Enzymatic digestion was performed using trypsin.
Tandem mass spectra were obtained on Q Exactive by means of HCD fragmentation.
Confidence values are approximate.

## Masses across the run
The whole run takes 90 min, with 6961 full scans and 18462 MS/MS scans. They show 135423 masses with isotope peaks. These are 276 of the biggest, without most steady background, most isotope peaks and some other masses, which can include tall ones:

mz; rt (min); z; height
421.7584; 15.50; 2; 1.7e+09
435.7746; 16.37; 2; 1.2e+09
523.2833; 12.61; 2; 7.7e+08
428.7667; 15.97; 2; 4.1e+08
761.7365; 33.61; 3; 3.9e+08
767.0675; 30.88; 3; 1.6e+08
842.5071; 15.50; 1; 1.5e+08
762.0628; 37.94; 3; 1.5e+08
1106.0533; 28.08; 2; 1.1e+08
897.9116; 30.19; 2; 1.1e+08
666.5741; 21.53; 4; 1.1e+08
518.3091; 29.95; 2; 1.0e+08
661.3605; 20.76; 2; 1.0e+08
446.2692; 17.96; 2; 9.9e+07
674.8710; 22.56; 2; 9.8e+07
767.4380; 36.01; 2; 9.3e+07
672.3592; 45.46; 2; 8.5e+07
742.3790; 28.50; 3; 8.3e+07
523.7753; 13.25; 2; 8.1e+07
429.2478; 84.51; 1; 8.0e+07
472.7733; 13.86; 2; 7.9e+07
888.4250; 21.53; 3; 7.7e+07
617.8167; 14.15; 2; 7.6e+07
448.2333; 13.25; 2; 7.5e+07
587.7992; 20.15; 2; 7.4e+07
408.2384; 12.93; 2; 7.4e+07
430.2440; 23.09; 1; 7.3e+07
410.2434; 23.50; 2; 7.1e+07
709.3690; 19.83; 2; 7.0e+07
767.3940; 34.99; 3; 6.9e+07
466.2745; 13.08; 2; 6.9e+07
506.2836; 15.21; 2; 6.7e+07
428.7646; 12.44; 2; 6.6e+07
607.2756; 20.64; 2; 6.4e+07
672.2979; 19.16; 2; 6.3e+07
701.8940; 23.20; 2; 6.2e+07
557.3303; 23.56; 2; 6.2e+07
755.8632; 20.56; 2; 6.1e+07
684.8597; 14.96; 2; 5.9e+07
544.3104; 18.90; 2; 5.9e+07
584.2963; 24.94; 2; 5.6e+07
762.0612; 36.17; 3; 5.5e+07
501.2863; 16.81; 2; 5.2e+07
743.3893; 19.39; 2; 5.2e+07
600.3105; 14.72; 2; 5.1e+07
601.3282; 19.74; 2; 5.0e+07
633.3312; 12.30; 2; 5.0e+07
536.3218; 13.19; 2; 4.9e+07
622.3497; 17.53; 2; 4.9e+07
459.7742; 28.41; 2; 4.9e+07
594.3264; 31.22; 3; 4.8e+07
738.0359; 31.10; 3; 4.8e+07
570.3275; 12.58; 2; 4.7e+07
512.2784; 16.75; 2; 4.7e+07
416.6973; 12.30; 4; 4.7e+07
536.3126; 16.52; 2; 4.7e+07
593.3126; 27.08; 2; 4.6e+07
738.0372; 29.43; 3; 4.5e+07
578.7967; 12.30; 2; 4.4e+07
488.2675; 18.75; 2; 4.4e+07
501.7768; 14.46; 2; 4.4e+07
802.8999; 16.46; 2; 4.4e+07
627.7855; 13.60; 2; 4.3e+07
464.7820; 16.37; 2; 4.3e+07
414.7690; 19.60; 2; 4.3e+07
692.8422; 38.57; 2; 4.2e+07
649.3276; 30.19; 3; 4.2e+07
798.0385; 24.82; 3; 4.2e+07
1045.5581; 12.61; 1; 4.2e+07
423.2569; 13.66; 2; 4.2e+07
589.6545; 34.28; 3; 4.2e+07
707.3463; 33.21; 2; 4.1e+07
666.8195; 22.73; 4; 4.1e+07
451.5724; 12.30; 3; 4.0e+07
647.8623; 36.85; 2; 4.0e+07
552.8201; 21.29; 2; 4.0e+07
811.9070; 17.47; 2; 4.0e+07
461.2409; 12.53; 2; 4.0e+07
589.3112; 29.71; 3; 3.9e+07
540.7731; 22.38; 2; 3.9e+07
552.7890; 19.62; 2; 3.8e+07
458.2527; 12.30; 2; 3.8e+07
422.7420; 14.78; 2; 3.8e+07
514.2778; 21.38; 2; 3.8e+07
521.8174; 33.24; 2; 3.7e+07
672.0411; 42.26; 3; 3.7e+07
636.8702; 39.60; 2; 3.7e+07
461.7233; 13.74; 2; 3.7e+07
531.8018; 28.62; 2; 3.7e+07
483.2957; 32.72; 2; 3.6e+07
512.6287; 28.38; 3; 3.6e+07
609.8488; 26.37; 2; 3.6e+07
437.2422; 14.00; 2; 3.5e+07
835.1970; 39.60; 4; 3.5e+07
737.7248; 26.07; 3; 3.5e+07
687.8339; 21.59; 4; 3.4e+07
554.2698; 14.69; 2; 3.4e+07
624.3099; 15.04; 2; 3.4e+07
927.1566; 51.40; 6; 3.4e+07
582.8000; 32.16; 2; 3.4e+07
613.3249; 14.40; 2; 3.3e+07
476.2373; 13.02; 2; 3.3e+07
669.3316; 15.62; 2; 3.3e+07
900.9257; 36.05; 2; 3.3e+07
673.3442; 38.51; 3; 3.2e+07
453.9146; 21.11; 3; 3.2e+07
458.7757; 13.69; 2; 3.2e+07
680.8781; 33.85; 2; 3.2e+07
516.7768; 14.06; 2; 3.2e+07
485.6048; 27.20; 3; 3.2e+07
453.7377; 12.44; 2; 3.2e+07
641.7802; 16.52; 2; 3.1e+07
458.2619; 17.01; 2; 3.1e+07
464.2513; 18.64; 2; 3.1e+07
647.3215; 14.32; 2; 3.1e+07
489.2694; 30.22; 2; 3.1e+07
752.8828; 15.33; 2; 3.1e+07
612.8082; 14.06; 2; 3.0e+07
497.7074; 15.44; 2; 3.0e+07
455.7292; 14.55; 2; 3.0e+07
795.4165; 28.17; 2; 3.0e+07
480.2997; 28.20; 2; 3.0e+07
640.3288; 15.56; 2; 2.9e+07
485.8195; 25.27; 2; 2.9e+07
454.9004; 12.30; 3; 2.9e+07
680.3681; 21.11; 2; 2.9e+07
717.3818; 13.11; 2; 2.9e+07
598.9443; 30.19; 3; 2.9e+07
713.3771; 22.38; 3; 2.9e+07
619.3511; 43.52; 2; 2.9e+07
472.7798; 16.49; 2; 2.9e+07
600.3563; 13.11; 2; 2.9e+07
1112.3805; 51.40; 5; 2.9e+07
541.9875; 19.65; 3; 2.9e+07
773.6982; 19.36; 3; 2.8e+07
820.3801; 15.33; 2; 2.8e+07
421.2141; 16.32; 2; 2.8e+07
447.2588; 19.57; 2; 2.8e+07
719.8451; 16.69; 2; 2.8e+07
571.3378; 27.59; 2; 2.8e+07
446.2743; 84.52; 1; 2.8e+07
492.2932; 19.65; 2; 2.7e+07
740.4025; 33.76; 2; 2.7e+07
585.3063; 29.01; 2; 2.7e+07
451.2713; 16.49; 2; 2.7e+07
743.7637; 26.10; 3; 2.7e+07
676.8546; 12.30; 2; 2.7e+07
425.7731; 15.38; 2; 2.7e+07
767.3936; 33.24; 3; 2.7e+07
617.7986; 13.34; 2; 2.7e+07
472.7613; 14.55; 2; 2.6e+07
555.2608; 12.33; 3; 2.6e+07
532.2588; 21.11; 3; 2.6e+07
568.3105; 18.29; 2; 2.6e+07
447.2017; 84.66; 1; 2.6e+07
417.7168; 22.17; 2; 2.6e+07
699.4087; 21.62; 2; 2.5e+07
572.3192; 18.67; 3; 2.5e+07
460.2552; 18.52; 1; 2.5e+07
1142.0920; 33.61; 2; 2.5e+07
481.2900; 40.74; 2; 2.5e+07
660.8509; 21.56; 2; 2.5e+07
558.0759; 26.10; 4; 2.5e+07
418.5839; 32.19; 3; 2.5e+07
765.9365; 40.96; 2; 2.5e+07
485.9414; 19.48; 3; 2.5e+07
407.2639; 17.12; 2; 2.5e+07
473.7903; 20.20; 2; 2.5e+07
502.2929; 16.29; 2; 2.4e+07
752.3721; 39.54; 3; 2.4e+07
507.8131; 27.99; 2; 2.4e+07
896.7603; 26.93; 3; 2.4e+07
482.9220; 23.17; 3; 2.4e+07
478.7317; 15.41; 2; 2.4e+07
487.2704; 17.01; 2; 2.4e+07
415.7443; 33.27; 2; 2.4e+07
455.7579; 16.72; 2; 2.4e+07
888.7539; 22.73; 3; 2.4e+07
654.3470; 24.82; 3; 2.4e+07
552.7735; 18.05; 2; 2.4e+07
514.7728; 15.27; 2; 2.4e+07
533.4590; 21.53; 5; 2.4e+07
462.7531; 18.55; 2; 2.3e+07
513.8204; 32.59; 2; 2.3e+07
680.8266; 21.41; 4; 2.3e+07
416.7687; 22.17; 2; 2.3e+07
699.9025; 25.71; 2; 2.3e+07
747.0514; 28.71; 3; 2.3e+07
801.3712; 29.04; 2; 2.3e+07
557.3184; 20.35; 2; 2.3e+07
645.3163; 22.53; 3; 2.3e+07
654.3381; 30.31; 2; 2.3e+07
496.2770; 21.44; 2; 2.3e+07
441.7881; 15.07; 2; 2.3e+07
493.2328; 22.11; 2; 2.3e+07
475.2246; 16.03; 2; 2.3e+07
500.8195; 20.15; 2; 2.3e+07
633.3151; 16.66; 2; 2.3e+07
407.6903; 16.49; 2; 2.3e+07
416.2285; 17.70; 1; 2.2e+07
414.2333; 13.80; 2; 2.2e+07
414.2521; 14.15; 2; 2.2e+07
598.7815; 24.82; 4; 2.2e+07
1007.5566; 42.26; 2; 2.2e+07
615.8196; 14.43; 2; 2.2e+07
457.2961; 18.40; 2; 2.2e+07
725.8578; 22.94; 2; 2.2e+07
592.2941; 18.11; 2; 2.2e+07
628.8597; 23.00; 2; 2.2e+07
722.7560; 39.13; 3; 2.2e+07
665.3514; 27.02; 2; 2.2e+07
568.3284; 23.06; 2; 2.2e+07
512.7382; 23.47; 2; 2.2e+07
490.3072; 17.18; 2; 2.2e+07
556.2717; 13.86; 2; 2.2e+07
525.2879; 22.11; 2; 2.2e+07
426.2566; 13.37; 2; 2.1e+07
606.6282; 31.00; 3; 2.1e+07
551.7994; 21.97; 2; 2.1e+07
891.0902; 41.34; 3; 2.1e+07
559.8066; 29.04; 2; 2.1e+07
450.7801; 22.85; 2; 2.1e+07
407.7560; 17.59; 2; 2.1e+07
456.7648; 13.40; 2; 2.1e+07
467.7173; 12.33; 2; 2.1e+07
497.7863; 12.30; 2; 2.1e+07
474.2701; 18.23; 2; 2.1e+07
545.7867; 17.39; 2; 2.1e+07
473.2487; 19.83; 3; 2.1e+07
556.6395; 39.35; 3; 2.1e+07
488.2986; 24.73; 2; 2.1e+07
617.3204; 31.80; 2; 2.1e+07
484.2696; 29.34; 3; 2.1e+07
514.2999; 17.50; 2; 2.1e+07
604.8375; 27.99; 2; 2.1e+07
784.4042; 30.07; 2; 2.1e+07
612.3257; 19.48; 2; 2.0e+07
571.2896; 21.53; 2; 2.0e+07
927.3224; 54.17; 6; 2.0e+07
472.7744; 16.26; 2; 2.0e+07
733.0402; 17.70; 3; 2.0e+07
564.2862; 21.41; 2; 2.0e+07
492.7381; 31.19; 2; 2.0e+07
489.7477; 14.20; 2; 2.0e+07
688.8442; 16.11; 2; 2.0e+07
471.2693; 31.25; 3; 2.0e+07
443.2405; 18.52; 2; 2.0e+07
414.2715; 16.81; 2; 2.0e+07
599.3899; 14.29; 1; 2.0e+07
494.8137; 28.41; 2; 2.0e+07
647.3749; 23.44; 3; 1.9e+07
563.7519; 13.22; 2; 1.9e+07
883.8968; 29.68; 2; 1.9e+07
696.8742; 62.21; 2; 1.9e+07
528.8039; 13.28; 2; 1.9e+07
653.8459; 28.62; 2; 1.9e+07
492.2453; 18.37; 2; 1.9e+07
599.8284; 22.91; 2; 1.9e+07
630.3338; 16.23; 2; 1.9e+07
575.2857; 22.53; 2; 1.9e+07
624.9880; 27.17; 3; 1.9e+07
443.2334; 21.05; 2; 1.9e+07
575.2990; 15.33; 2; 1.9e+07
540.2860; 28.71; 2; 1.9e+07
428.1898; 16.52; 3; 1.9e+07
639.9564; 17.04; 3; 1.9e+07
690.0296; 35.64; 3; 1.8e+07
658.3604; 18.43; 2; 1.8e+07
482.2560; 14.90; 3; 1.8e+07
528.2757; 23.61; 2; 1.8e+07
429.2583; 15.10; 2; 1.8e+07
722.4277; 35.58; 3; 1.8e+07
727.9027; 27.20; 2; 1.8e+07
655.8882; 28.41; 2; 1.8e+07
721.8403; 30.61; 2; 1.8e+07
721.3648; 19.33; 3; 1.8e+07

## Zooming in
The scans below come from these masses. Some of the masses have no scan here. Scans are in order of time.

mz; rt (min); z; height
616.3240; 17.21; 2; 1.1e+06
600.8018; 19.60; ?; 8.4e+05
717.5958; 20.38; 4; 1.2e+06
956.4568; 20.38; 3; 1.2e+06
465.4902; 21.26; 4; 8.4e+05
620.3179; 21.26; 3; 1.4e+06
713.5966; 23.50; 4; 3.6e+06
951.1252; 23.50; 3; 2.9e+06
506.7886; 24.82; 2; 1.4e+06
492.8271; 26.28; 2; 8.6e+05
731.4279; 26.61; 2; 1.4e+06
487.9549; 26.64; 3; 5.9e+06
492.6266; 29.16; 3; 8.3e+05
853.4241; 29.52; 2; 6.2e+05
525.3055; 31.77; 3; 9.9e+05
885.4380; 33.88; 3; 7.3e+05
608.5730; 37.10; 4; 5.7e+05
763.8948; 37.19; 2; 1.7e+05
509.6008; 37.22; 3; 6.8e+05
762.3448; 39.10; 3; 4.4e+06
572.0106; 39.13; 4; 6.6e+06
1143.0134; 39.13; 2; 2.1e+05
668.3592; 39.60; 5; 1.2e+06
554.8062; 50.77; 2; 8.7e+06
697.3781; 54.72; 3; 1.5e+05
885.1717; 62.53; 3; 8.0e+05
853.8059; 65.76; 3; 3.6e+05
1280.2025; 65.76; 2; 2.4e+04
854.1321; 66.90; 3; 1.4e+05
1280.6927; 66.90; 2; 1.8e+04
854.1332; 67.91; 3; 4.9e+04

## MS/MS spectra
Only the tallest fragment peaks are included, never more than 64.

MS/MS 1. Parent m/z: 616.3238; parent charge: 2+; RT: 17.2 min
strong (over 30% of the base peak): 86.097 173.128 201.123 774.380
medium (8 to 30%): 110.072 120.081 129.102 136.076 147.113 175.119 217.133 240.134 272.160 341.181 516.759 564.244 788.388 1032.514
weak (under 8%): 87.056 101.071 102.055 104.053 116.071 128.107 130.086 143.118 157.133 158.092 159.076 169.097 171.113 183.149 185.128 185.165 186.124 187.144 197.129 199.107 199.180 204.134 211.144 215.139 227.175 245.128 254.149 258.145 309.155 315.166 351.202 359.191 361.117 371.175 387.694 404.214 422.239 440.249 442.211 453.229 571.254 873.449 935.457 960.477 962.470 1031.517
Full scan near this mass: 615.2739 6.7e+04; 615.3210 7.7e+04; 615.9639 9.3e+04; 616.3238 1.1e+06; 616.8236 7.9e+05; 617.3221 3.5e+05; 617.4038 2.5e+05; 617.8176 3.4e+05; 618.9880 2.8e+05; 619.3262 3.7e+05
Best hit: unidentified

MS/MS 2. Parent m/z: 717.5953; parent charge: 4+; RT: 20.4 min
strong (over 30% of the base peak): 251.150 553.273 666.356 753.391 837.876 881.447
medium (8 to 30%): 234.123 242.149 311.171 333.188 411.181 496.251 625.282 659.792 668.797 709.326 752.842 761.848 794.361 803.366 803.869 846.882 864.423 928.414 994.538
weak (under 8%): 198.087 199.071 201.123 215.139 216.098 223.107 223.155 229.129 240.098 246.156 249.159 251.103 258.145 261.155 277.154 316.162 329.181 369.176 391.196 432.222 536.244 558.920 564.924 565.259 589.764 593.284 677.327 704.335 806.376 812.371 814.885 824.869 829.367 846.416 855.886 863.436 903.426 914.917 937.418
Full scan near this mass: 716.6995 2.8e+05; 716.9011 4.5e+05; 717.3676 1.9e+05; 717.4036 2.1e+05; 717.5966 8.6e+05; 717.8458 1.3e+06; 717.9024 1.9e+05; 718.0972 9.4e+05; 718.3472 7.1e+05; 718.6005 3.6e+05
Best hit: LHC[+57.0215]LQNHM[+15.9949]QASVSTSYLQSLGYSAR, 99%
Marked peaks: 246.156 (y2 +AR), 333.188 (y3 +S), 496.251 (y4 +Y), 553.273 (y5 +G), 666.356 (y6 +L), 753.391 (y7 +S), 881.447 (y8 +Q), 994.538 (y9 +L), 251.150 (b2 +LH), 411.181 (b3 +C[+57.0215]), 903.426 (b7), 589.764 (b9++ +M[+15.9949]Q), 625.282 (b10++ +A), 668.797 (b11++ +S), 761.848 (b13++ +VS), 812.371 (b14++ +T), 855.886 (b15++ +S), 937.418 (b16++ +Y), 229.129 (y2-NH3), 316.162 (y3-NH3), 536.244 (y5-NH3), 863.436 (y8-H2O), 864.423 (y8-NH3), 432.222 (y8-H2O++), 659.792 (b11-H2O++), 709.326 (b12-H2O++), 752.842 (b13-H2O++), 803.366 (b14-H2O++), 846.882 (b15-H2O++), 928.414 (b16-H2O++), 223.155 (a2), 198.087 (int. QS-H2O), 201.123 (int. SL), 216.098 (int. QS), 223.107 (int. SY-CO), 242.149 (int. LQ), 249.159 (int. YL-CO), 251.103 (int. SY), 258.145 (int. ASV), 277.154 (int. YL), 311.171 (int. LQS-H2O), 329.181 (int. LQS), 803.869 (b14-H2O++ isotope)

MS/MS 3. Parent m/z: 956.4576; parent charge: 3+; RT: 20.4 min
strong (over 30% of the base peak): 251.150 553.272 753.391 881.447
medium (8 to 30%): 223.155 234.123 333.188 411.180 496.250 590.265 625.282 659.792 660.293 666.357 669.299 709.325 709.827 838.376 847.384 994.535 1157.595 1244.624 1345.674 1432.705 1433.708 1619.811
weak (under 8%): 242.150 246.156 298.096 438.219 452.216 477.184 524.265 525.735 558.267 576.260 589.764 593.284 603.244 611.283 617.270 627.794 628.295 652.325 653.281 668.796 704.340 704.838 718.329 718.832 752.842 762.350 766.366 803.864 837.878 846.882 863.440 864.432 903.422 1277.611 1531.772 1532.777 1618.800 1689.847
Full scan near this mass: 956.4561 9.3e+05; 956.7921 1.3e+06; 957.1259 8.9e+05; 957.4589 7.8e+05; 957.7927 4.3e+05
The same neutral mass as scan 2, in a different charge state and at about the same time. The peaks in common include that scan's y2, y3, y4, y5, y6, y7, y8 and y9.
Best hit: LHC[+57.0215]LQNHM[+15.9949]QASVSTSYLQSLGYSAR, 99%
Marked peaks: 246.156 (y2 +AR), 333.188 (y3 +S), 496.250 (y4 +Y), 553.272 (y5 +G), 666.357 (y6 +L), 753.391 (y7 +S), 881.447 (y8 +Q), 994.535 (y9 +L), 1157.595 (y10 +Y), 1244.624 (y11 +S), 1345.674 (y12 +T), 1432.705 (y13 +S), 1531.772 (y14 +V), 1618.800 (y15 +S), 1689.847 (y16 +A), 251.150 (b2 +LH), 411.180 (b3 +C[+57.0215]), 524.265 (b4 +L), 652.325 (b5 +Q), 766.366 (b6 +N), 903.422 (b7 +H), 452.216 (b7++), 525.735 (b8++ +M[+15.9949]), 589.764 (b9++ +Q), 625.282 (b10++ +A), 668.796 (b11++ +S), 718.329 (b12++ +V), 863.440 (y8-H2O), 659.792 (b11-H2O++), 709.325 (b12-H2O++), 752.842 (b13-H2O++), 803.864 (b14-NH3++), 846.882 (b15-H2O++), 223.155 (a2), 242.150 (int. LQ), 298.096 (int. HC[+57.0215]), 660.293 (b11-H2O++ isotope), 709.827 (b12-H2O++ isotope), 718.832 (b12++ isotope), 847.384 (b15-H2O++ isotope), 1433.708 (y13 isotope), 1532.777 (y14 isotope), 1619.811 (y15 isotope)

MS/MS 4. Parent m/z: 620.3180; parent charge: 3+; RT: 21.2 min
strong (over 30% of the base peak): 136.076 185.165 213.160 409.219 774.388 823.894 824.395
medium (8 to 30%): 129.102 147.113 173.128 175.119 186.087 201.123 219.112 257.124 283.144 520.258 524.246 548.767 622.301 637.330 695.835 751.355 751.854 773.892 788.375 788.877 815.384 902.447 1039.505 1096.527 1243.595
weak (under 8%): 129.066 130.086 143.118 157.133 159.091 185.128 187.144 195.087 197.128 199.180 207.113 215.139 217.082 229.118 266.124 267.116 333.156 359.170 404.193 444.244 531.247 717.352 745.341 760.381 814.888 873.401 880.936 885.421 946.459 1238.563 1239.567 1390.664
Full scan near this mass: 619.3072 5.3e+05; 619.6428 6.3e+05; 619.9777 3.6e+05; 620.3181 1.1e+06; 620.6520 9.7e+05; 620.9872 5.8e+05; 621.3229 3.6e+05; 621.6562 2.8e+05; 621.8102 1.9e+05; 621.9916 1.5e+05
Best hit: VIAGQFFGHQHLDSFR, 99%
Marked peaks: 175.119 (y1 +R), 409.219 (y3 +SF), 524.246 (y4 +D), 637.330 (y5 +L), 774.388 (y6 +H), 902.447 (y7 +Q), 1039.505 (y8 +H), 520.258 (y8++), 1096.527 (y9 +G), 548.767 (y9++), 1243.595 (y10 +F), 622.301 (y10++), 1390.664 (y11 +F), 695.835 (y11++), 788.375 (y13++ +GQ), 823.894 (y14++ +A), 213.160 (b2 +VI), 885.421 (y7-NH3), 751.355 (y12-NH3++), 814.888 (y14-H2O++), 815.384 (y14-NH3++), 717.352 (b13-NH3++), 760.381 (b14-H2O++), 185.165 (a2), 129.066 (int. AG), 157.133 (int. IA-CO), 185.128 (int. IA), 186.087 (int. GQ), 195.087 (int. GH), 201.123 (int. LD-CO), 229.118 (int. LD), 257.124 (int. AGQ), 266.124 (int. HQ), 333.156 (int. GQF), 404.193 (int. AGQF), 751.854 (y12-NH3++ isotope), 788.877 (y13++ isotope), 824.395 (y14++ isotope)

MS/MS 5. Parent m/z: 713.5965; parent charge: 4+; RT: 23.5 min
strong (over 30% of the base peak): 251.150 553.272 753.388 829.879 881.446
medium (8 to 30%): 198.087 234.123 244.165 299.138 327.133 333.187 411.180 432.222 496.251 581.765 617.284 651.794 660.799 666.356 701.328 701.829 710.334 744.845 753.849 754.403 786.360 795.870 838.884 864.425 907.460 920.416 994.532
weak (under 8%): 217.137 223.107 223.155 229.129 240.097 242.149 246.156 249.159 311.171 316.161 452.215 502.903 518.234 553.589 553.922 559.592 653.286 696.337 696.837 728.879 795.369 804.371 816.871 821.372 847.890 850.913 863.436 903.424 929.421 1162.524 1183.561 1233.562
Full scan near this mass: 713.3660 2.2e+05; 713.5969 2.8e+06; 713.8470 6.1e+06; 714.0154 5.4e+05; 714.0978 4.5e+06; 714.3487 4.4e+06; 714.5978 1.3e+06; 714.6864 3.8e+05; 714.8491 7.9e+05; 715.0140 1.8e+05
Against scan 3, this peptide measures about 15.99 Da lighter. Recurring here: scan 3's y2, y3, y4, y5, y6, y7, y8 and y9. Moved by the same mass, divided by the ion's charge: that scan's b9++ to 581.765, b10++ to 617.284, b11++ to 660.799, b12++ to 710.334.
Best hit: LHC[+57.0215]LQNHMQASVSTSYLQSLGYSAR, 99%
Marked peaks: 246.156 (y2 +AR), 333.187 (y3 +S), 496.251 (y4 +Y), 553.272 (y5 +G), 666.356 (y6 +L), 753.388 (y7 +S), 881.446 (y8 +Q), 994.532 (y9 +L), 251.150 (b2 +LH), 411.180 (b3 +C[+57.0215]), 903.424 (b7), 452.215 (b7++), 1162.524 (b9 +MQ), 581.765 (b9++), 1233.562 (b10 +A), 617.284 (b10++), 660.799 (b11++ +S), 710.334 (b12++ +V), 753.849 (b13++ +S), 502.903 (b13+++), 804.371 (b14++ +T), 847.890 (b15++ +S), 929.421 (b16++ +Y), 229.129 (y2-NH3), 316.161 (y3-NH3), 863.436 (y8-H2O), 864.425 (y8-NH3), 432.222 (y8-H2O++), 651.794 (b11-H2O++), 701.328 (b12-H2O++), 744.845 (b13-H2O++), 795.369 (b14-H2O++), 838.884 (b15-H2O++), 920.416 (b16-H2O++), 223.155 (a2), 242.149 (int. LQ), 701.829 (b12-H2O++ isotope), 795.870 (b14-H2O++ isotope)

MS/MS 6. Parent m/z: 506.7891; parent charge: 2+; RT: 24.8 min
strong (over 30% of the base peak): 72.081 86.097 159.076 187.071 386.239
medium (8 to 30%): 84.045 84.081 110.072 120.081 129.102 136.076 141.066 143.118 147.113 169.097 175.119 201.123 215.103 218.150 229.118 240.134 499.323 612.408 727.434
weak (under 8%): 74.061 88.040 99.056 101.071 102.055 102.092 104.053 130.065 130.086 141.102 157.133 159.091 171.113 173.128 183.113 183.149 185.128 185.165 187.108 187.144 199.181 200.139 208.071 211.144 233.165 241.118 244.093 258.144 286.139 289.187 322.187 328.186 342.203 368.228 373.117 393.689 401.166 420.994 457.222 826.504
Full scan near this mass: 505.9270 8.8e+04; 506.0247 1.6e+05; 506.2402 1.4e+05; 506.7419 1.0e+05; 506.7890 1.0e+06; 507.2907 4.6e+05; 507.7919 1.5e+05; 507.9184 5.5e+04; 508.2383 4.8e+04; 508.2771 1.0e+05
Best hit: DAVDLLPAAK, 99%
Marked peaks: 147.113 (y1 +K), 218.150 (y2 +A), 289.187 (y3 +A), 386.239 (y4 +P), 499.323 (y5 +L), 612.408 (y6 +L), 727.434 (y7 +D), 826.504 (y8 +V), 187.071 (b2 +DA), 286.139 (b3 +V), 401.166 (b4 +D), 129.102 (y1-H2O), 130.086 (y1-NH3), 200.139 (y2-H2O), 201.123 (y2-NH3), 368.228 (y4-H2O), 88.040 (a1), 159.076 (a2), 258.144 (a3), 141.102 (int. PA-CO), 143.118 (int. AV-CO), 169.097 (int. PA), 171.113 (int. AV), 183.149 (int. LP-CO), 187.108 (int. VD-CO), 211.144 (int. LP), 215.103 (int. VD), 229.118 (int. DL), 240.134 (int. PAA), 328.186 (int. VDL), 342.203 (int. DLL), 72.081 (V immonium), 84.081 (K-NH3 immonium), 86.097 (L/I immonium)

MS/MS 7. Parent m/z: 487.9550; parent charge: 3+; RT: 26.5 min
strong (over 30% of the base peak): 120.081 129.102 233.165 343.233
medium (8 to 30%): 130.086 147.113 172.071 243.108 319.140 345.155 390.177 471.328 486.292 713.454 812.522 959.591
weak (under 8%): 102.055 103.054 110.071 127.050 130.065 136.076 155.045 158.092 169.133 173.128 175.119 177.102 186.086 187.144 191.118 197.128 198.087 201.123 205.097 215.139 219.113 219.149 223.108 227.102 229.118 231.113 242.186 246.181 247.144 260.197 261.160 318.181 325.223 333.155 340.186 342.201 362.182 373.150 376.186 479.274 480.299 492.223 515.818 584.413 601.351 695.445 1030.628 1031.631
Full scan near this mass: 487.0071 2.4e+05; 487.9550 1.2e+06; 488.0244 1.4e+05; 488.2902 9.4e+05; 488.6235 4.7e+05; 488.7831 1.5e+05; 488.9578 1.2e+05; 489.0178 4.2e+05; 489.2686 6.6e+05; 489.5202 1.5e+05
Best hit: IFGNAFVELKPVK, 99%
Marked peaks: 147.113 (y1 +K), 246.181 (y2 +V), 343.233 (y3 +P), 471.328 (y4 +K), 584.413 (y5 +L), 713.454 (y6 +E), 812.522 (y7 +V), 959.591 (y8 +F), 480.299 (y8++), 1030.628 (y9 +A), 515.818 (y9++), 601.351 (y11++ +GN), 261.160 (b2 +IF), 318.181 (b3 +G), 129.102 (y1-H2O), 130.086 (y1-NH3), 325.223 (y3-H2O), 695.445 (y6-H2O), 233.165 (a2), 158.092 (int. NA-CO), 169.133 (int. PV-CO), 172.071 (int. GN), 177.102 (int. FG-CO), 186.086 (int. NA), 191.118 (int. AF-CO), 197.128 (int. PV), 201.123 (int. VE-CO), 205.097 (int. FG), 219.113 (int. AF), 219.149 (int. FV-CO), 229.118 (int. VE), 242.186 (int. LK), 243.108 (int. GNA), 247.144 (int. FV), 319.140 (int. FGN), 333.155 (int. NAF), 342.201 (int. VEL), 376.186 (int. FVE), 390.177 (int. FGNA), 102.055 (E immonium), 120.081 (F immonium), 1031.631 (y9 isotope)

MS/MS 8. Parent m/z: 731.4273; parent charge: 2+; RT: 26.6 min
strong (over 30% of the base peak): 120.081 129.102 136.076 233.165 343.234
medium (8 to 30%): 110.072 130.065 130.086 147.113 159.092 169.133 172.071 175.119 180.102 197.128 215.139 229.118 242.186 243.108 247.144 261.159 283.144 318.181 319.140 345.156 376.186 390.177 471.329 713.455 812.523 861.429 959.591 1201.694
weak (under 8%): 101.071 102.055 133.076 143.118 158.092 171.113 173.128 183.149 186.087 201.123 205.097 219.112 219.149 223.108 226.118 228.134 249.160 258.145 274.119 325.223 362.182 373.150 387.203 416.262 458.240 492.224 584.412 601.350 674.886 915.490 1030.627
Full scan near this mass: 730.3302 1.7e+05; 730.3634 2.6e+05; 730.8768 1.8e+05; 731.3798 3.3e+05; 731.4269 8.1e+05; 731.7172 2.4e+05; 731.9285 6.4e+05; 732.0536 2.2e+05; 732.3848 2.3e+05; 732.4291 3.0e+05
Same neutral mass as scan 7, in a different charge state and at about the same time. Shared peaks include that scan's y3, y4, y5, y6, y7, y8, y9 and y11++.
Best hit: IFGNAFVELKPVK, 99%
Marked peaks: 147.113 (y1 +K), 343.234 (y3 +PV), 471.329 (y4 +K), 584.412 (y5 +L), 713.455 (y6 +E), 812.523 (y7 +V), 959.591 (y8 +F), 1030.627 (y9 +A), 1201.694 (y11 +GN), 601.350 (y11++), 674.886 (y12++ +F), 261.159 (b2 +IF), 318.181 (b3 +G), 129.102 (y1-H2O), 130.086 (y1-NH3), 325.223 (y3-H2O), 233.165 (a2), 158.092 (int. NA-CO), 169.133 (int. PV-CO), 172.071 (int. GN), 186.087 (int. NA), 197.128 (int. PV), 201.123 (int. VE-CO), 205.097 (int. FG), 219.112 (int. AF), 219.149 (int. FV-CO), 229.118 (int. VE), 242.186 (int. LK), 243.108 (int. GNA), 247.144 (int. FV), 319.140 (int. FGN), 376.186 (int. FVE), 390.177 (int. FGNA), 102.055 (E immonium), 120.081 (F immonium)

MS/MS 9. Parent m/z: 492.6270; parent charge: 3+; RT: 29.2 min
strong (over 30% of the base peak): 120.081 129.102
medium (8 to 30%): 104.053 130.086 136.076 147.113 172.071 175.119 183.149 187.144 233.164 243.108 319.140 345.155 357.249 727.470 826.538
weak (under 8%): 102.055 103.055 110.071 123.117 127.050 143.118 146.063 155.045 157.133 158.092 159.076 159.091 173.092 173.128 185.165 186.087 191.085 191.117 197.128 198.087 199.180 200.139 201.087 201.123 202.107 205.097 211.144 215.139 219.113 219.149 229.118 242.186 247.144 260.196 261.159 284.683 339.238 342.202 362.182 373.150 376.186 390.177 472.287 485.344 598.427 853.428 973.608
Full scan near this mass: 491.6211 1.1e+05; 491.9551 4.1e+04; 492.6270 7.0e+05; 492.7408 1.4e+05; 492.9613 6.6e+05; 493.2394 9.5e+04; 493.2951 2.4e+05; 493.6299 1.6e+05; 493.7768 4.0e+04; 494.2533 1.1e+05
Best hit: not identified

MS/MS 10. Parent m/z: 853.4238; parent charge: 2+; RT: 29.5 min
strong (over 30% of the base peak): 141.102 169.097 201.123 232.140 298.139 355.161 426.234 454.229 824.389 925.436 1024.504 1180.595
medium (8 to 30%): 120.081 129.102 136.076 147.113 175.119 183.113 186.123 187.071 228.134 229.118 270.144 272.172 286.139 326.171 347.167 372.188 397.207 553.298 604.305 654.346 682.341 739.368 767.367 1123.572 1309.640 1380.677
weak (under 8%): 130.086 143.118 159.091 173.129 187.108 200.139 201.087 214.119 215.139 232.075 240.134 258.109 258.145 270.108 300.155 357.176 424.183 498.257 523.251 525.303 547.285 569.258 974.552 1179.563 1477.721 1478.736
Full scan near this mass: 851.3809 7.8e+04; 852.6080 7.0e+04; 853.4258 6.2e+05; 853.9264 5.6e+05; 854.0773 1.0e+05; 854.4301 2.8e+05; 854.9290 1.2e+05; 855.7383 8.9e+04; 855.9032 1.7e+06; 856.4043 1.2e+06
Best hit: no confident match

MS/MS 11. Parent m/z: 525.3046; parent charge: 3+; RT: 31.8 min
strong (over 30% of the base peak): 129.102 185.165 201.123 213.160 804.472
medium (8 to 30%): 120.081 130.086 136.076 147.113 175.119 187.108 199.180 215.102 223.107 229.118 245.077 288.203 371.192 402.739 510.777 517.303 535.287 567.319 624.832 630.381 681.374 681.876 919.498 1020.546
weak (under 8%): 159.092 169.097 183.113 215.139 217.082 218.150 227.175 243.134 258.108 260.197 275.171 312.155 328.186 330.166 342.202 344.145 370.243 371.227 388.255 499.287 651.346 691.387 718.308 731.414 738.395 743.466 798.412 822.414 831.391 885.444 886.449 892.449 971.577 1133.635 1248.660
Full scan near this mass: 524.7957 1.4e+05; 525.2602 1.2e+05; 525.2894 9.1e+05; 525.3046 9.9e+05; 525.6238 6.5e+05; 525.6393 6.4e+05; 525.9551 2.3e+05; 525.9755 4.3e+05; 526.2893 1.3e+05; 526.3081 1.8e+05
Best hit: not identified

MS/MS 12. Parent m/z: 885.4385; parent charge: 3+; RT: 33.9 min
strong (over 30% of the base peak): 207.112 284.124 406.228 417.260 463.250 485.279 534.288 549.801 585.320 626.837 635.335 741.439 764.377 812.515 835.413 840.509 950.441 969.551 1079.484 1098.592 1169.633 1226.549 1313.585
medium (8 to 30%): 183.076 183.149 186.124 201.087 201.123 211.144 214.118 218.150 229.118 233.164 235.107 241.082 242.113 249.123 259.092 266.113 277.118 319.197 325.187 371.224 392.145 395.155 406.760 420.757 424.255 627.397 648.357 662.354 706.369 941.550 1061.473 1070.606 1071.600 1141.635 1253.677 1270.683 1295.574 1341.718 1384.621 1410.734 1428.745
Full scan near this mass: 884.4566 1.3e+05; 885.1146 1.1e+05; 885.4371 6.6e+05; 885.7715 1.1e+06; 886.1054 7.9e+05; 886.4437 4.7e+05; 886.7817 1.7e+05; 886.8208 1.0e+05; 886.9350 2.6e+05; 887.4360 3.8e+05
Best hit: FLRPINVEEATASFEDAETAGSTAK, 99%
Marked peaks: 218.150 (y2 +AK), 319.197 (y3 +T), 406.228 (y4 +S), 463.250 (y5 +G), 534.288 (y6 +A), 635.335 (y7 +T), 764.377 (y8 +E), 835.413 (y9 +A), 950.441 (y10 +D), 1079.484 (y11 +E), 1226.549 (y12 +F), 1313.585 (y13 +S), 1384.621 (y14 +A), 417.260 (b3 +FLR), 627.397 (b5 +PI), 741.439 (b6 +N), 371.224 (b6++), 840.509 (b7 +V), 420.757 (b7++), 969.551 (b8 +E), 485.279 (b8++), 1098.592 (b9 +E), 549.801 (b9++), 1169.633 (b10 +A), 585.320 (b10++), 1270.683 (b11 +T), 1341.718 (b12 +A), 1428.745 (b13 +S), 201.123 (y2-NH3), 1061.473 (y11-H2O), 1295.574 (y13-H2O), 626.837 (b11-H2O++), 662.354 (b12-H2O++), 1410.734 (b13-H2O), 706.369 (b13-NH3++), 233.164 (a2), 812.515 (a7), 941.550 (a8), 1141.635 (a10), 183.076 (int. EA-H2O), 183.149 (int. PI-CO), 186.124 (int. NV-CO), 201.087 (int. EA), 207.112 (int. SF-CO), 211.144 (int. PI), 214.118 (int. NV), 229.118 (int. VE), 235.107 (int. SF), 241.082 (int. EE-H2O), 249.123 (int. FE-CO), 259.092 (int. EE), 277.118 (int. FE), 325.187 (int. PIN), 392.145 (int. FED), 424.255 (int. PINV)

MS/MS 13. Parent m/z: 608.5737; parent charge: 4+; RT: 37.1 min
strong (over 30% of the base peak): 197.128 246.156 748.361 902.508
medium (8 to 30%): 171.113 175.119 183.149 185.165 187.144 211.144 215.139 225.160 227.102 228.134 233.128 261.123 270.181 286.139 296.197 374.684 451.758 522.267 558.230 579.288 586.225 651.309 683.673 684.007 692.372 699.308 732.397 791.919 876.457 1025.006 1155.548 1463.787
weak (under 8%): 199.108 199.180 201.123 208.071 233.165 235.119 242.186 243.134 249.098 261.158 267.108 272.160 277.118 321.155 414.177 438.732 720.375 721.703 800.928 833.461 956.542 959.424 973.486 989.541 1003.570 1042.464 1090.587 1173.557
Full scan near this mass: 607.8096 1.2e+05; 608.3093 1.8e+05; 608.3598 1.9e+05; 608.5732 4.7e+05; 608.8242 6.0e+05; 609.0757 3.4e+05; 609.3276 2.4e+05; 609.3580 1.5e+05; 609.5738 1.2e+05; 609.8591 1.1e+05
Best hit: LGVIGDFEHPYLTLKPEFEAR, 99%
Marked peaks: 175.119 (y1 +R), 246.156 (y2 +A), 522.267 (y4 +FE), 651.309 (y5 +E), 748.361 (y6 +P), 374.684 (y6++), 876.457 (y7 +K), 438.732 (y7++), 989.541 (y8 +L), 1090.587 (y9 +T), 1463.787 (y12 +PYL), 732.397 (y12++), 800.928 (y13++ +H), 1025.006 (y17++), 683.673 (y17+++), 171.113 (b2 +LG), 270.181 (b3 +V), 791.919 (y13-H2O++), 242.186 (a3), 187.144 (int. LT-CO), 197.128 (int. LT-H2O), 199.108 (int. PE-CO), 215.139 (int. LT), 227.102 (int. PE), 233.128 (int. PY-CO), 235.119 (int. HP), 249.098 (int. EH-H2O), 261.123 (int. PY), 267.108 (int. EH), 277.118 (int. FE), 286.139 (int. IGD), 414.177 (int. FEH), 684.007 (y17+++ isotope)

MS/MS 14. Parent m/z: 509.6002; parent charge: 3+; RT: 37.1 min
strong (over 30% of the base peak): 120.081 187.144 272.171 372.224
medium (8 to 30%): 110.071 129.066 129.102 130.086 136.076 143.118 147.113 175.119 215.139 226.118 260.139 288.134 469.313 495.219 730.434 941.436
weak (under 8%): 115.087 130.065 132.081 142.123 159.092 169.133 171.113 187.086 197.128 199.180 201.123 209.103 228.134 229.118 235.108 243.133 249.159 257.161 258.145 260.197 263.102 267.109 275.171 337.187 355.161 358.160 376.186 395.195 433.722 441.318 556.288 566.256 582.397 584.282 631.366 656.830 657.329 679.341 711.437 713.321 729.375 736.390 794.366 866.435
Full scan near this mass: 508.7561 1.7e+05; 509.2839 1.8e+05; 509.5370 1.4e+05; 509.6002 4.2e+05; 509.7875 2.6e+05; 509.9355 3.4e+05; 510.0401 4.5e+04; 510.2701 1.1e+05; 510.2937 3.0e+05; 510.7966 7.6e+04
Best hit: TLFDLAHELDPQK, 99%
Marked peaks: 147.113 (y1 +K), 275.171 (y2 +Q), 372.224 (y3 +P), 729.375 (y6 +ELD), 866.435 (y7 +H), 433.722 (y7++), 656.830 (y11++), 215.139 (b2 +TL), 129.102 (y1-H2O), 130.086 (y1-NH3), 257.161 (y2-H2O), 258.145 (y2-NH3), 197.128 (b2-H2O), 187.144 (a2), 358.160 (int. ELD), 376.186 (int. LFD), 495.219 (int. HELD), 110.071 (H immonium), 120.081 (F immonium), 657.329 (y11++ isotope)

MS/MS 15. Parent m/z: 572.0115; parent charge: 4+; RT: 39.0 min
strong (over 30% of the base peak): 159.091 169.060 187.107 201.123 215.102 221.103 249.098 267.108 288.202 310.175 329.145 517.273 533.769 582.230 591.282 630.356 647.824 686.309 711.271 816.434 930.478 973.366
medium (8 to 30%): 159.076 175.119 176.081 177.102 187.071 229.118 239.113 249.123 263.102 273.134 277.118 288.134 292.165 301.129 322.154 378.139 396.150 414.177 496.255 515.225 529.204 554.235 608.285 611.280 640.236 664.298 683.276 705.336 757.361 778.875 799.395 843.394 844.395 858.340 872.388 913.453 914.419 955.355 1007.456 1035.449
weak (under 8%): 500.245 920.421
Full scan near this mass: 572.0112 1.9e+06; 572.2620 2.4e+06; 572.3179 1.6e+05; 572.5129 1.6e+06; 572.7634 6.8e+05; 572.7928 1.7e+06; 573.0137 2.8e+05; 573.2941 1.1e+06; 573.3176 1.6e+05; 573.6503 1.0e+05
Best hit: EGFEHEFDIDALRDDWYK, 99%
Marked peaks: 310.175 (y2 +YK), 496.255 (y3 +W), 611.280 (y4 +D), 533.769 (y8++), 591.282 (y9++ +D), 647.824 (y10++ +I), 705.336 (y11++ +D), 778.875 (y12++ +F), 843.394 (y13++ +E), 608.285 (y14+++ +H), 187.071 (b2 +EG), 292.165 (y2-H2O), 169.060 (b2-H2O), 582.230 (b5-H2O), 711.271 (b6-H2O), 858.340 (b7-H2O), 973.366 (b8-H2O), 159.076 (a2), 378.139 (int. EHE-H2O), 396.150 (int. EHE), 414.177 (int. FEH), 500.245 (int. LRDD), 529.204 (int. HEFD), 159.091 (W immonium)

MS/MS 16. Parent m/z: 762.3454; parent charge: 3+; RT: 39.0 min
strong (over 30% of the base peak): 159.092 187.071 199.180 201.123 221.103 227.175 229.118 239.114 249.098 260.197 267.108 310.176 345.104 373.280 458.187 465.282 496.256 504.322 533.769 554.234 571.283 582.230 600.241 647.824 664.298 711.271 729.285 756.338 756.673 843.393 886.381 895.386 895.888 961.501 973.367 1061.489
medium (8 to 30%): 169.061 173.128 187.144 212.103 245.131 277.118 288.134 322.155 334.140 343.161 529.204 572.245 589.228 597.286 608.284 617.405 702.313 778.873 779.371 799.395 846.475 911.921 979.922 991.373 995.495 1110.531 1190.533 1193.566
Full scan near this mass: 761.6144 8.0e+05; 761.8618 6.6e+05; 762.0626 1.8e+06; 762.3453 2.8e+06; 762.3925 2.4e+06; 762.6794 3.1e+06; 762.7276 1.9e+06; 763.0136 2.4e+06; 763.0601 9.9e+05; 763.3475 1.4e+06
Same neutral mass as scan 15, at another charge and at about the same time. The peaks in common include scan 15's b2, y2, y3, y8++, y10++, y12++ and y13++.
Best hit: EGFEHEFDIDALRDDWYK, 99%
Marked peaks: 310.176 (y2 +YK), 496.256 (y3 +W), 995.495 (y7), 533.769 (y8++ +A), 647.824 (y10++ +ID), 778.873 (y12++ +FD), 843.393 (y13++ +E), 911.921 (y14++ +H), 187.071 (b2 +EG), 334.140 (b3 +F), 600.241 (b5 +EH), 729.285 (b6 +E), 991.373 (b8 +FD), 702.313 (b12++), 895.386 (b15++ +RDD), 169.061 (b2-H2O), 582.230 (b5-H2O), 711.271 (b6-H2O), 973.367 (b8-H2O), 886.381 (b15-H2O++), 572.245 (a5), 756.338 (p-H2O+++), 756.673 (p-NH3+++), 201.123 (int. DI-CO), 229.118 (int. DI), 239.114 (int. EH-CO), 249.098 (int. EH-H2O), 267.108 (int. EH), 277.118 (int. FE), 529.204 (int. HEFD), 159.092 (W immonium), 779.371 (y12++ isotope), 895.888 (b15++ isotope)

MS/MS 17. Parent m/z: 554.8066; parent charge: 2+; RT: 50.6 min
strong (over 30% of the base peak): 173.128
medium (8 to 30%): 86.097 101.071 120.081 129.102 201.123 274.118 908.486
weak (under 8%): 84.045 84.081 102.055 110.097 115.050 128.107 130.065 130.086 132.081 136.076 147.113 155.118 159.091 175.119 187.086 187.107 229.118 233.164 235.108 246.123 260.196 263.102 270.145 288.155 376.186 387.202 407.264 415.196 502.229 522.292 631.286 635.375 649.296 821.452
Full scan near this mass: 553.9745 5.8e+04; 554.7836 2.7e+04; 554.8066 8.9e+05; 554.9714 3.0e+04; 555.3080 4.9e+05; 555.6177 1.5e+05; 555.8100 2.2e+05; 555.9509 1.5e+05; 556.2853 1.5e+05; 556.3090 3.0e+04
Best hit: TVSWLDFLK, 99%
Marked peaks: 147.113 (y1 +K), 260.196 (y2 +L), 407.264 (y3 +F), 522.292 (y4 +D), 635.375 (y5 +L), 821.452 (y6 +W), 908.486 (y7 +S), 201.123 (b2 +TV), 288.155 (b3 +S), 129.102 (y1-H2O), 130.086 (y1-NH3), 270.145 (b3-H2O), 173.128 (a2), 187.107 (int. VS), 229.118 (int. LD), 235.108 (int. DF-CO), 246.123 (int. SW-CO), 263.102 (int. DF), 274.118 (int. SW), 376.186 (int. LDF), 387.202 (int. SWL), 415.196 (int. WLD), 502.229 (int. SWLD), 84.081 (K-NH3 immonium), 86.097 (L/I immonium), 120.081 (F immonium), 159.091 (W immonium)

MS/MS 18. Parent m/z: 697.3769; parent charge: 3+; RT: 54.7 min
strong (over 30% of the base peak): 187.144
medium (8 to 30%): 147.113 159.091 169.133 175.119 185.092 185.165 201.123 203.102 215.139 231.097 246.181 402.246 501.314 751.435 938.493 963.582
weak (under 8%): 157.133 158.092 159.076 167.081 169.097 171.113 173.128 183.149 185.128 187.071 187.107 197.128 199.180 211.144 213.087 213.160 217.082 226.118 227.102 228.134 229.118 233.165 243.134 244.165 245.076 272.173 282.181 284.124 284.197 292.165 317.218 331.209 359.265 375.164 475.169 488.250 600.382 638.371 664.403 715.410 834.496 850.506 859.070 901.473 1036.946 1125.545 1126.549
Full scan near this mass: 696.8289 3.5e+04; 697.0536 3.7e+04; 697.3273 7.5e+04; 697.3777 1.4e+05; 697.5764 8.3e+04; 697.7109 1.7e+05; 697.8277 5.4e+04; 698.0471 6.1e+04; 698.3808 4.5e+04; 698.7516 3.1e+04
Best hit: TITEEDFYKLVSGFTIVK, 90%
Marked peaks: 147.113 (y1 +K), 246.181 (y2 +V), 359.265 (y3 +I), 664.403 (y6 +GFT), 751.435 (y7 +S), 850.506 (y8 +V), 963.582 (y9 +L), 938.493 (y16++), 215.139 (b2 +TI), 197.128 (b2-H2O), 187.144 (a2), 475.169 (int. TEED)

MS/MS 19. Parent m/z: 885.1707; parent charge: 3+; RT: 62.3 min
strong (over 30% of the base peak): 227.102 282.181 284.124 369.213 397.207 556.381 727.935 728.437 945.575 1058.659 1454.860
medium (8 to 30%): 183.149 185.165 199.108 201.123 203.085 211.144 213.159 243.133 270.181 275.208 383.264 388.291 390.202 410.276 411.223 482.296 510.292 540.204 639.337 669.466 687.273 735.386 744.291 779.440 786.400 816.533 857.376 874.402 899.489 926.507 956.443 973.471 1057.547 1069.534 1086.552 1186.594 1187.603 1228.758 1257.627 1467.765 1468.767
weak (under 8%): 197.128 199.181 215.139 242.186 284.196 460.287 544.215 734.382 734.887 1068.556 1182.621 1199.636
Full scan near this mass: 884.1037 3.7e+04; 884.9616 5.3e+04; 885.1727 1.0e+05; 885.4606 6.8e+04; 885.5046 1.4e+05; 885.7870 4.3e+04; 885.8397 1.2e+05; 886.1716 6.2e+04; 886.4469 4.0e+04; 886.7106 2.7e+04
Best hit: AAEGNNFGLVLIPEGLIEFIPAIKK, 75%
Marked peaks: 275.208 (y2 +KK), 388.291 (y3 +I), 556.381 (y5 +PA), 669.466 (y6 +I), 816.533 (y7 +F), 945.575 (y8 +E), 1058.659 (y9 +I), 1228.758 (y11 +GL), 1454.860 (y13 +PE), 727.935 (y13++), 874.402 (b9), 973.471 (b10 +V), 1086.552 (b11 +L), 1199.636 (b12 +I), 270.181 (y5-NH3++), 540.204 (b6-NH3), 687.273 (b7-NH3), 744.291 (b8-NH3), 857.376 (b9-NH3), 956.443 (b10-NH3), 1069.534 (b11-NH3), 1182.621 (b12-NH3), 183.149 (int. IP-CO), 185.165 (int. LV-CO), 199.108 (int. PE-CO), 211.144 (int. IP), 213.159 (int. LV), 215.139 (int. IE-CO), 227.102 (int. PE), 242.186 (int. IK), 243.133 (int. IE), 282.181 (int. IPA), 284.124 (int. PEG), 284.196 (int. GLI), 383.264 (int. GLVL), 390.202 (int. IEF), 397.207 (int. IPEG), 410.276 (int. PAIK), 510.292 (int. PEGLI), 639.337 (int. PEGLIE), 728.437 (y13++ isotope)

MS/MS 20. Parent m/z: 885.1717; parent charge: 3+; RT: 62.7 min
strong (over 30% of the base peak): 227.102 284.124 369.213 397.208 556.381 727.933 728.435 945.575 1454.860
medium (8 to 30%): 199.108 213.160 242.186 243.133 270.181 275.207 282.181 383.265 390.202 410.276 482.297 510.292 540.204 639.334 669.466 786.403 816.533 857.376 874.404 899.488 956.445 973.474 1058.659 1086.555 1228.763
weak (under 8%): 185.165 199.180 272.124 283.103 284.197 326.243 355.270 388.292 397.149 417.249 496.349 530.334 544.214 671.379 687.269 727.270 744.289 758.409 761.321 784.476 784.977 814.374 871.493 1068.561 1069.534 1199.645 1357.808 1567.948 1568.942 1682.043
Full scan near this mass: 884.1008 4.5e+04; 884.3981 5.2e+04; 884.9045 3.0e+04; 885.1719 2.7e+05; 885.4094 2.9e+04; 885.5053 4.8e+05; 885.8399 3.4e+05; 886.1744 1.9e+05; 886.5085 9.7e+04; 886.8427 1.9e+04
Best hit: AAEGNNFGLVLIPEGLIEFIPAIKK, 75%
Marked peaks: 275.207 (y2 +KK), 388.292 (y3 +I), 556.381 (y5 +PA), 669.466 (y6 +I), 816.533 (y7 +F), 945.575 (y8 +E), 1058.659 (y9 +I), 1228.763 (y11 +GL), 1357.808 (y12 +E), 1454.860 (y13 +P), 727.933 (y13++), 1567.948 (y14 +I), 784.476 (y14++), 272.124 (b3 +AAE), 761.321 (b8), 874.404 (b9 +L), 973.474 (b10 +V), 1086.555 (b11 +L), 1199.645 (b12 +I), 270.181 (y5-NH3++), 540.204 (b6-NH3), 687.269 (b7-NH3), 744.289 (b8-NH3), 857.376 (b9-NH3), 956.445 (b10-NH3), 1069.534 (b11-NH3), 185.165 (int. LV-CO), 199.108 (int. PE-CO), 213.160 (int. LV), 227.102 (int. PE), 242.186 (int. IK), 243.133 (int. IE), 282.181 (int. IPA), 284.124 (int. PEG), 284.197 (int. GLI), 326.243 (int. LVL), 383.265 (int. GLVL), 390.202 (int. IEF), 397.208 (int. IPEG), 410.276 (int. PAIK), 417.249 (int. FGLV), 510.292 (int. PEGLI), 639.334 (int. PEGLIE), 728.435 (y13++ isotope), 784.977 (y14++ isotope), 1568.942 (y14 isotope)

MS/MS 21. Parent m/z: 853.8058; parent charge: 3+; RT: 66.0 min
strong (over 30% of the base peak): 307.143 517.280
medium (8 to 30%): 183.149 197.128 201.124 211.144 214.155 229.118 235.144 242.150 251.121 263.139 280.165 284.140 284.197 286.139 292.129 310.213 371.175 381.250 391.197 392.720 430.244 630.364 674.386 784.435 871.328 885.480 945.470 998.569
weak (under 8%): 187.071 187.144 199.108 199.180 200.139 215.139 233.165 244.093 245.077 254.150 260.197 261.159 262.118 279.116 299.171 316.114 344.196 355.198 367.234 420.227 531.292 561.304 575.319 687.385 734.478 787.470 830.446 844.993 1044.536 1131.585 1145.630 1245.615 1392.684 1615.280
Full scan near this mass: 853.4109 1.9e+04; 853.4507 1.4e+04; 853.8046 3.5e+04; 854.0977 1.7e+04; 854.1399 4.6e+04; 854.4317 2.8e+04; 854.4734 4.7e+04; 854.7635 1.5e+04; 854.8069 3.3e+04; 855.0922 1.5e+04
Best hit: VYQIGIIPVIAFNSVDEALPLC[+57.0215]K, 99%
Marked peaks: 307.143 (y2 +C[+57.0215]K), 420.227 (y3 +L), 517.280 (y4 +P), 630.364 (y5 +L), 830.446 (y7 +EA), 945.470 (y8 +D), 1044.536 (y9 +V), 1245.615 (y11 +NS), 1392.684 (y12 +F), 263.139 (b2 +VY), 391.197 (b3 +Q), 561.304 (b5 +IG), 674.386 (b6 +I), 787.470 (b7 +I), 235.144 (a2), 284.197 (int. IGI), 299.171 (int. QIG), 310.213 (int. IPV), 316.114 (int. DEA), 371.175 (int. PLC[+57.0215]), 381.250 (int. GIIP)

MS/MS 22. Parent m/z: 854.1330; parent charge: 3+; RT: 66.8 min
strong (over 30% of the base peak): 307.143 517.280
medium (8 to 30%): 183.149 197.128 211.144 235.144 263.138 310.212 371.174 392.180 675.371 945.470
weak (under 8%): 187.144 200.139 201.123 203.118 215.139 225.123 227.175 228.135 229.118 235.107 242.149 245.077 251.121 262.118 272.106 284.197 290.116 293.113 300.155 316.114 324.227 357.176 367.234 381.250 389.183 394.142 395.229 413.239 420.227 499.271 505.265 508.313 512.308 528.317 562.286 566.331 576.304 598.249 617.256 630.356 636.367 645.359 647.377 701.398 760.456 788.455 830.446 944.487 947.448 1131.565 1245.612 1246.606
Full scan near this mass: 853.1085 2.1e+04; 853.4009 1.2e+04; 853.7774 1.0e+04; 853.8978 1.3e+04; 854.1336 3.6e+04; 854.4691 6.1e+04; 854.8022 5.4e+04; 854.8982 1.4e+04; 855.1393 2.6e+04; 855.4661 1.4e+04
Relative to scan 21, this peptide measures about 0.98 Da heavier. Shared peaks include scan 21's b2, y2, y3, y4, y7, y8 and y11. Moved by the same mass: that scan's b3 to 392.180, b5 to 562.286, b6 to 675.371, b7 to 788.455.
Best hit: VYQ[+0.9840]IGIIPVIAFNSVDEALPLC[+57.0215]K, 99%
Marked peaks: 307.143 (y2 +C[+57.0215]K), 420.227 (y3 +L), 517.280 (y4 +P), 701.398 (y6 +AL), 830.446 (y7 +E), 945.470 (y8 +D), 1131.565 (y10 +SV), 1245.612 (y11 +N), 263.138 (b2 +VY), 392.180 (b3 +Q[+0.9840]), 505.265 (b4 +I), 562.286 (b5 +G), 675.371 (b6 +I), 788.455 (b7 +I), 290.116 (y2-NH3), 499.271 (y4-H2O), 235.144 (a2), 647.377 (a6), 760.456 (a7), 183.149 (int. IP-CO), 197.128 (int. PV), 211.144 (int. IP), 227.175 (int. II), 245.077 (int. DE), 262.118 (int. FN), 284.197 (int. IGI), 293.113 (int. YQ[+0.9840]), 300.155 (int. Q[+0.9840]IG), 310.212 (int. IPV), 316.114 (int. DEA), 324.227 (int. IIP), 371.174 (int. PLC[+57.0215]), 381.250 (int. GIIP), 413.239 (int. Q[+0.9840]IGI), 528.317 (int. PVIAF), 1246.606 (y11 isotope)

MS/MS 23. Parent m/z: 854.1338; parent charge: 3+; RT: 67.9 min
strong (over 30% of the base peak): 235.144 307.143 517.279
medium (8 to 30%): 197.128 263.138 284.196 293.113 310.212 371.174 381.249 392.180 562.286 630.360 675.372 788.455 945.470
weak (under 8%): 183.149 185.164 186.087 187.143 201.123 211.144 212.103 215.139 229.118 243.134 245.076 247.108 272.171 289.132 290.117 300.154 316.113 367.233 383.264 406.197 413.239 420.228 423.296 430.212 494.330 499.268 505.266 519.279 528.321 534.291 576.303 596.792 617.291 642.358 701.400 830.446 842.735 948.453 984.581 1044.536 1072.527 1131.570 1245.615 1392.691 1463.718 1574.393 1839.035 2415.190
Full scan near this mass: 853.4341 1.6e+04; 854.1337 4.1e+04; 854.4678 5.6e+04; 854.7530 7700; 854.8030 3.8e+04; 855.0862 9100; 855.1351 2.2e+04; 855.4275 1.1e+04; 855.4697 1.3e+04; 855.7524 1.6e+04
Same precursor as scan 22. Shared peaks include that scan's y2, y3, y4, y6, y7, y8, y10 and y11.
Best hit: VYQ[+0.9840]IGIIPVIAFNSVDEALPLC[+57.0215]K, 99%
Marked peaks: 307.143 (y2 +C[+57.0215]K), 420.228 (y3 +L), 517.279 (y4 +P), 630.360 (y5 +L), 701.400 (y6 +A), 830.446 (y7 +E), 945.470 (y8 +D), 1044.536 (y9 +V), 1131.570 (y10 +S), 1245.615 (y11 +N), 1392.691 (y12 +F), 1463.718 (y13 +A), 263.138 (b2 +VY), 392.180 (b3 +Q[+0.9840]), 505.266 (b4 +I), 562.286 (b5 +G), 675.372 (b6 +I), 788.455 (b7 +I), 984.581 (b9 +PV), 289.132 (y2-H2O), 290.117 (y2-NH3), 499.268 (y4-H2O), 235.144 (a2), 534.291 (a5), 183.149 (int. IP-CO), 197.128 (int. PV), 211.144 (int. IP), 215.139 (int. Q[+0.9840]I-CO), 243.134 (int. Q[+0.9840]I), 245.076 (int. DE), 284.196 (int. IGI), 293.113 (int. YQ[+0.9840]), 300.154 (int. Q[+0.9840]IG), 310.212 (int. IPV), 316.113 (int. DEA), 371.174 (int. PLC[+57.0215]), 381.249 (int. GIIP), 406.197 (int. YQ[+0.9840]I), 413.239 (int. Q[+0.9840]IGI), 423.296 (int. IIPV), 528.321 (int. PVIAF), 642.358 (int. PVIAFN)

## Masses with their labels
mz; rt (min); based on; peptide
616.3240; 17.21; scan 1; unknown
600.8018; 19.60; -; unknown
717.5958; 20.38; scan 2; LHC[+57.0215]LQNHM[+15.9949]QASVSTSYLQSLGYSAR
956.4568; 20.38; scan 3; LHC[+57.0215]LQNHM[+15.9949]QASVSTSYLQSLGYSAR
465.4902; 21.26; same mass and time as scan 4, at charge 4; VIAGQFFGHQHLDSFR
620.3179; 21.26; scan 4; VIAGQFFGHQHLDSFR
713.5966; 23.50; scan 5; LHC[+57.0215]LQNHMQASVSTSYLQSLGYSAR
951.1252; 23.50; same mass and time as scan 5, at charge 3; LHC[+57.0215]LQNHMQASVSTSYLQSLGYSAR
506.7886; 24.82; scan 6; DAVDLLPAAK
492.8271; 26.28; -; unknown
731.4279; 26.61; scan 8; IFGNAFVELKPVK
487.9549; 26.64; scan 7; IFGNAFVELKPVK
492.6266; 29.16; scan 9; unknown
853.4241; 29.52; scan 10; unknown
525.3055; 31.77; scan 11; unknown
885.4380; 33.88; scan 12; FLRPINVEEATASFEDAETAGSTAK
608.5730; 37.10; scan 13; LGVIGDFEHPYLTLKPEFEAR
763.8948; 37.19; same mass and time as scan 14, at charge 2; TLFDLAHELDPQK
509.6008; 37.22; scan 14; TLFDLAHELDPQK
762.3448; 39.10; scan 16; EGFEHEFDIDALRDDWYK
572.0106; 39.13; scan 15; EGFEHEFDIDALRDDWYK
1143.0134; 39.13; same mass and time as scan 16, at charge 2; EGFEHEFDIDALRDDWYK
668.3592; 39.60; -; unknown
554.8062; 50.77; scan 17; TVSWLDFLK
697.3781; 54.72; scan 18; TITEEDFYKLVSGFTIVK
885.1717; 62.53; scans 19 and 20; AAEGNNFGLVLIPEGLIEFIPAIKK (uncertain)
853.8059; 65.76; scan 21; VYQIGIIPVIAFNSVDEALPLC[+57.0215]K
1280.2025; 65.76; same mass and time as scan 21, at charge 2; VYQIGIIPVIAFNSVDEALPLC[+57.0215]K
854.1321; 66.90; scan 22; VYQ[+0.9840]IGIIPVIAFNSVDEALPLC[+57.0215]K
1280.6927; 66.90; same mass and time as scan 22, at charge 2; VYQ[+0.9840]IGIIPVIAFNSVDEALPLC[+57.0215]K
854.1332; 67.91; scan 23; VYQ[+0.9840]IGIIPVIAFNSVDEALPLC[+57.0215]K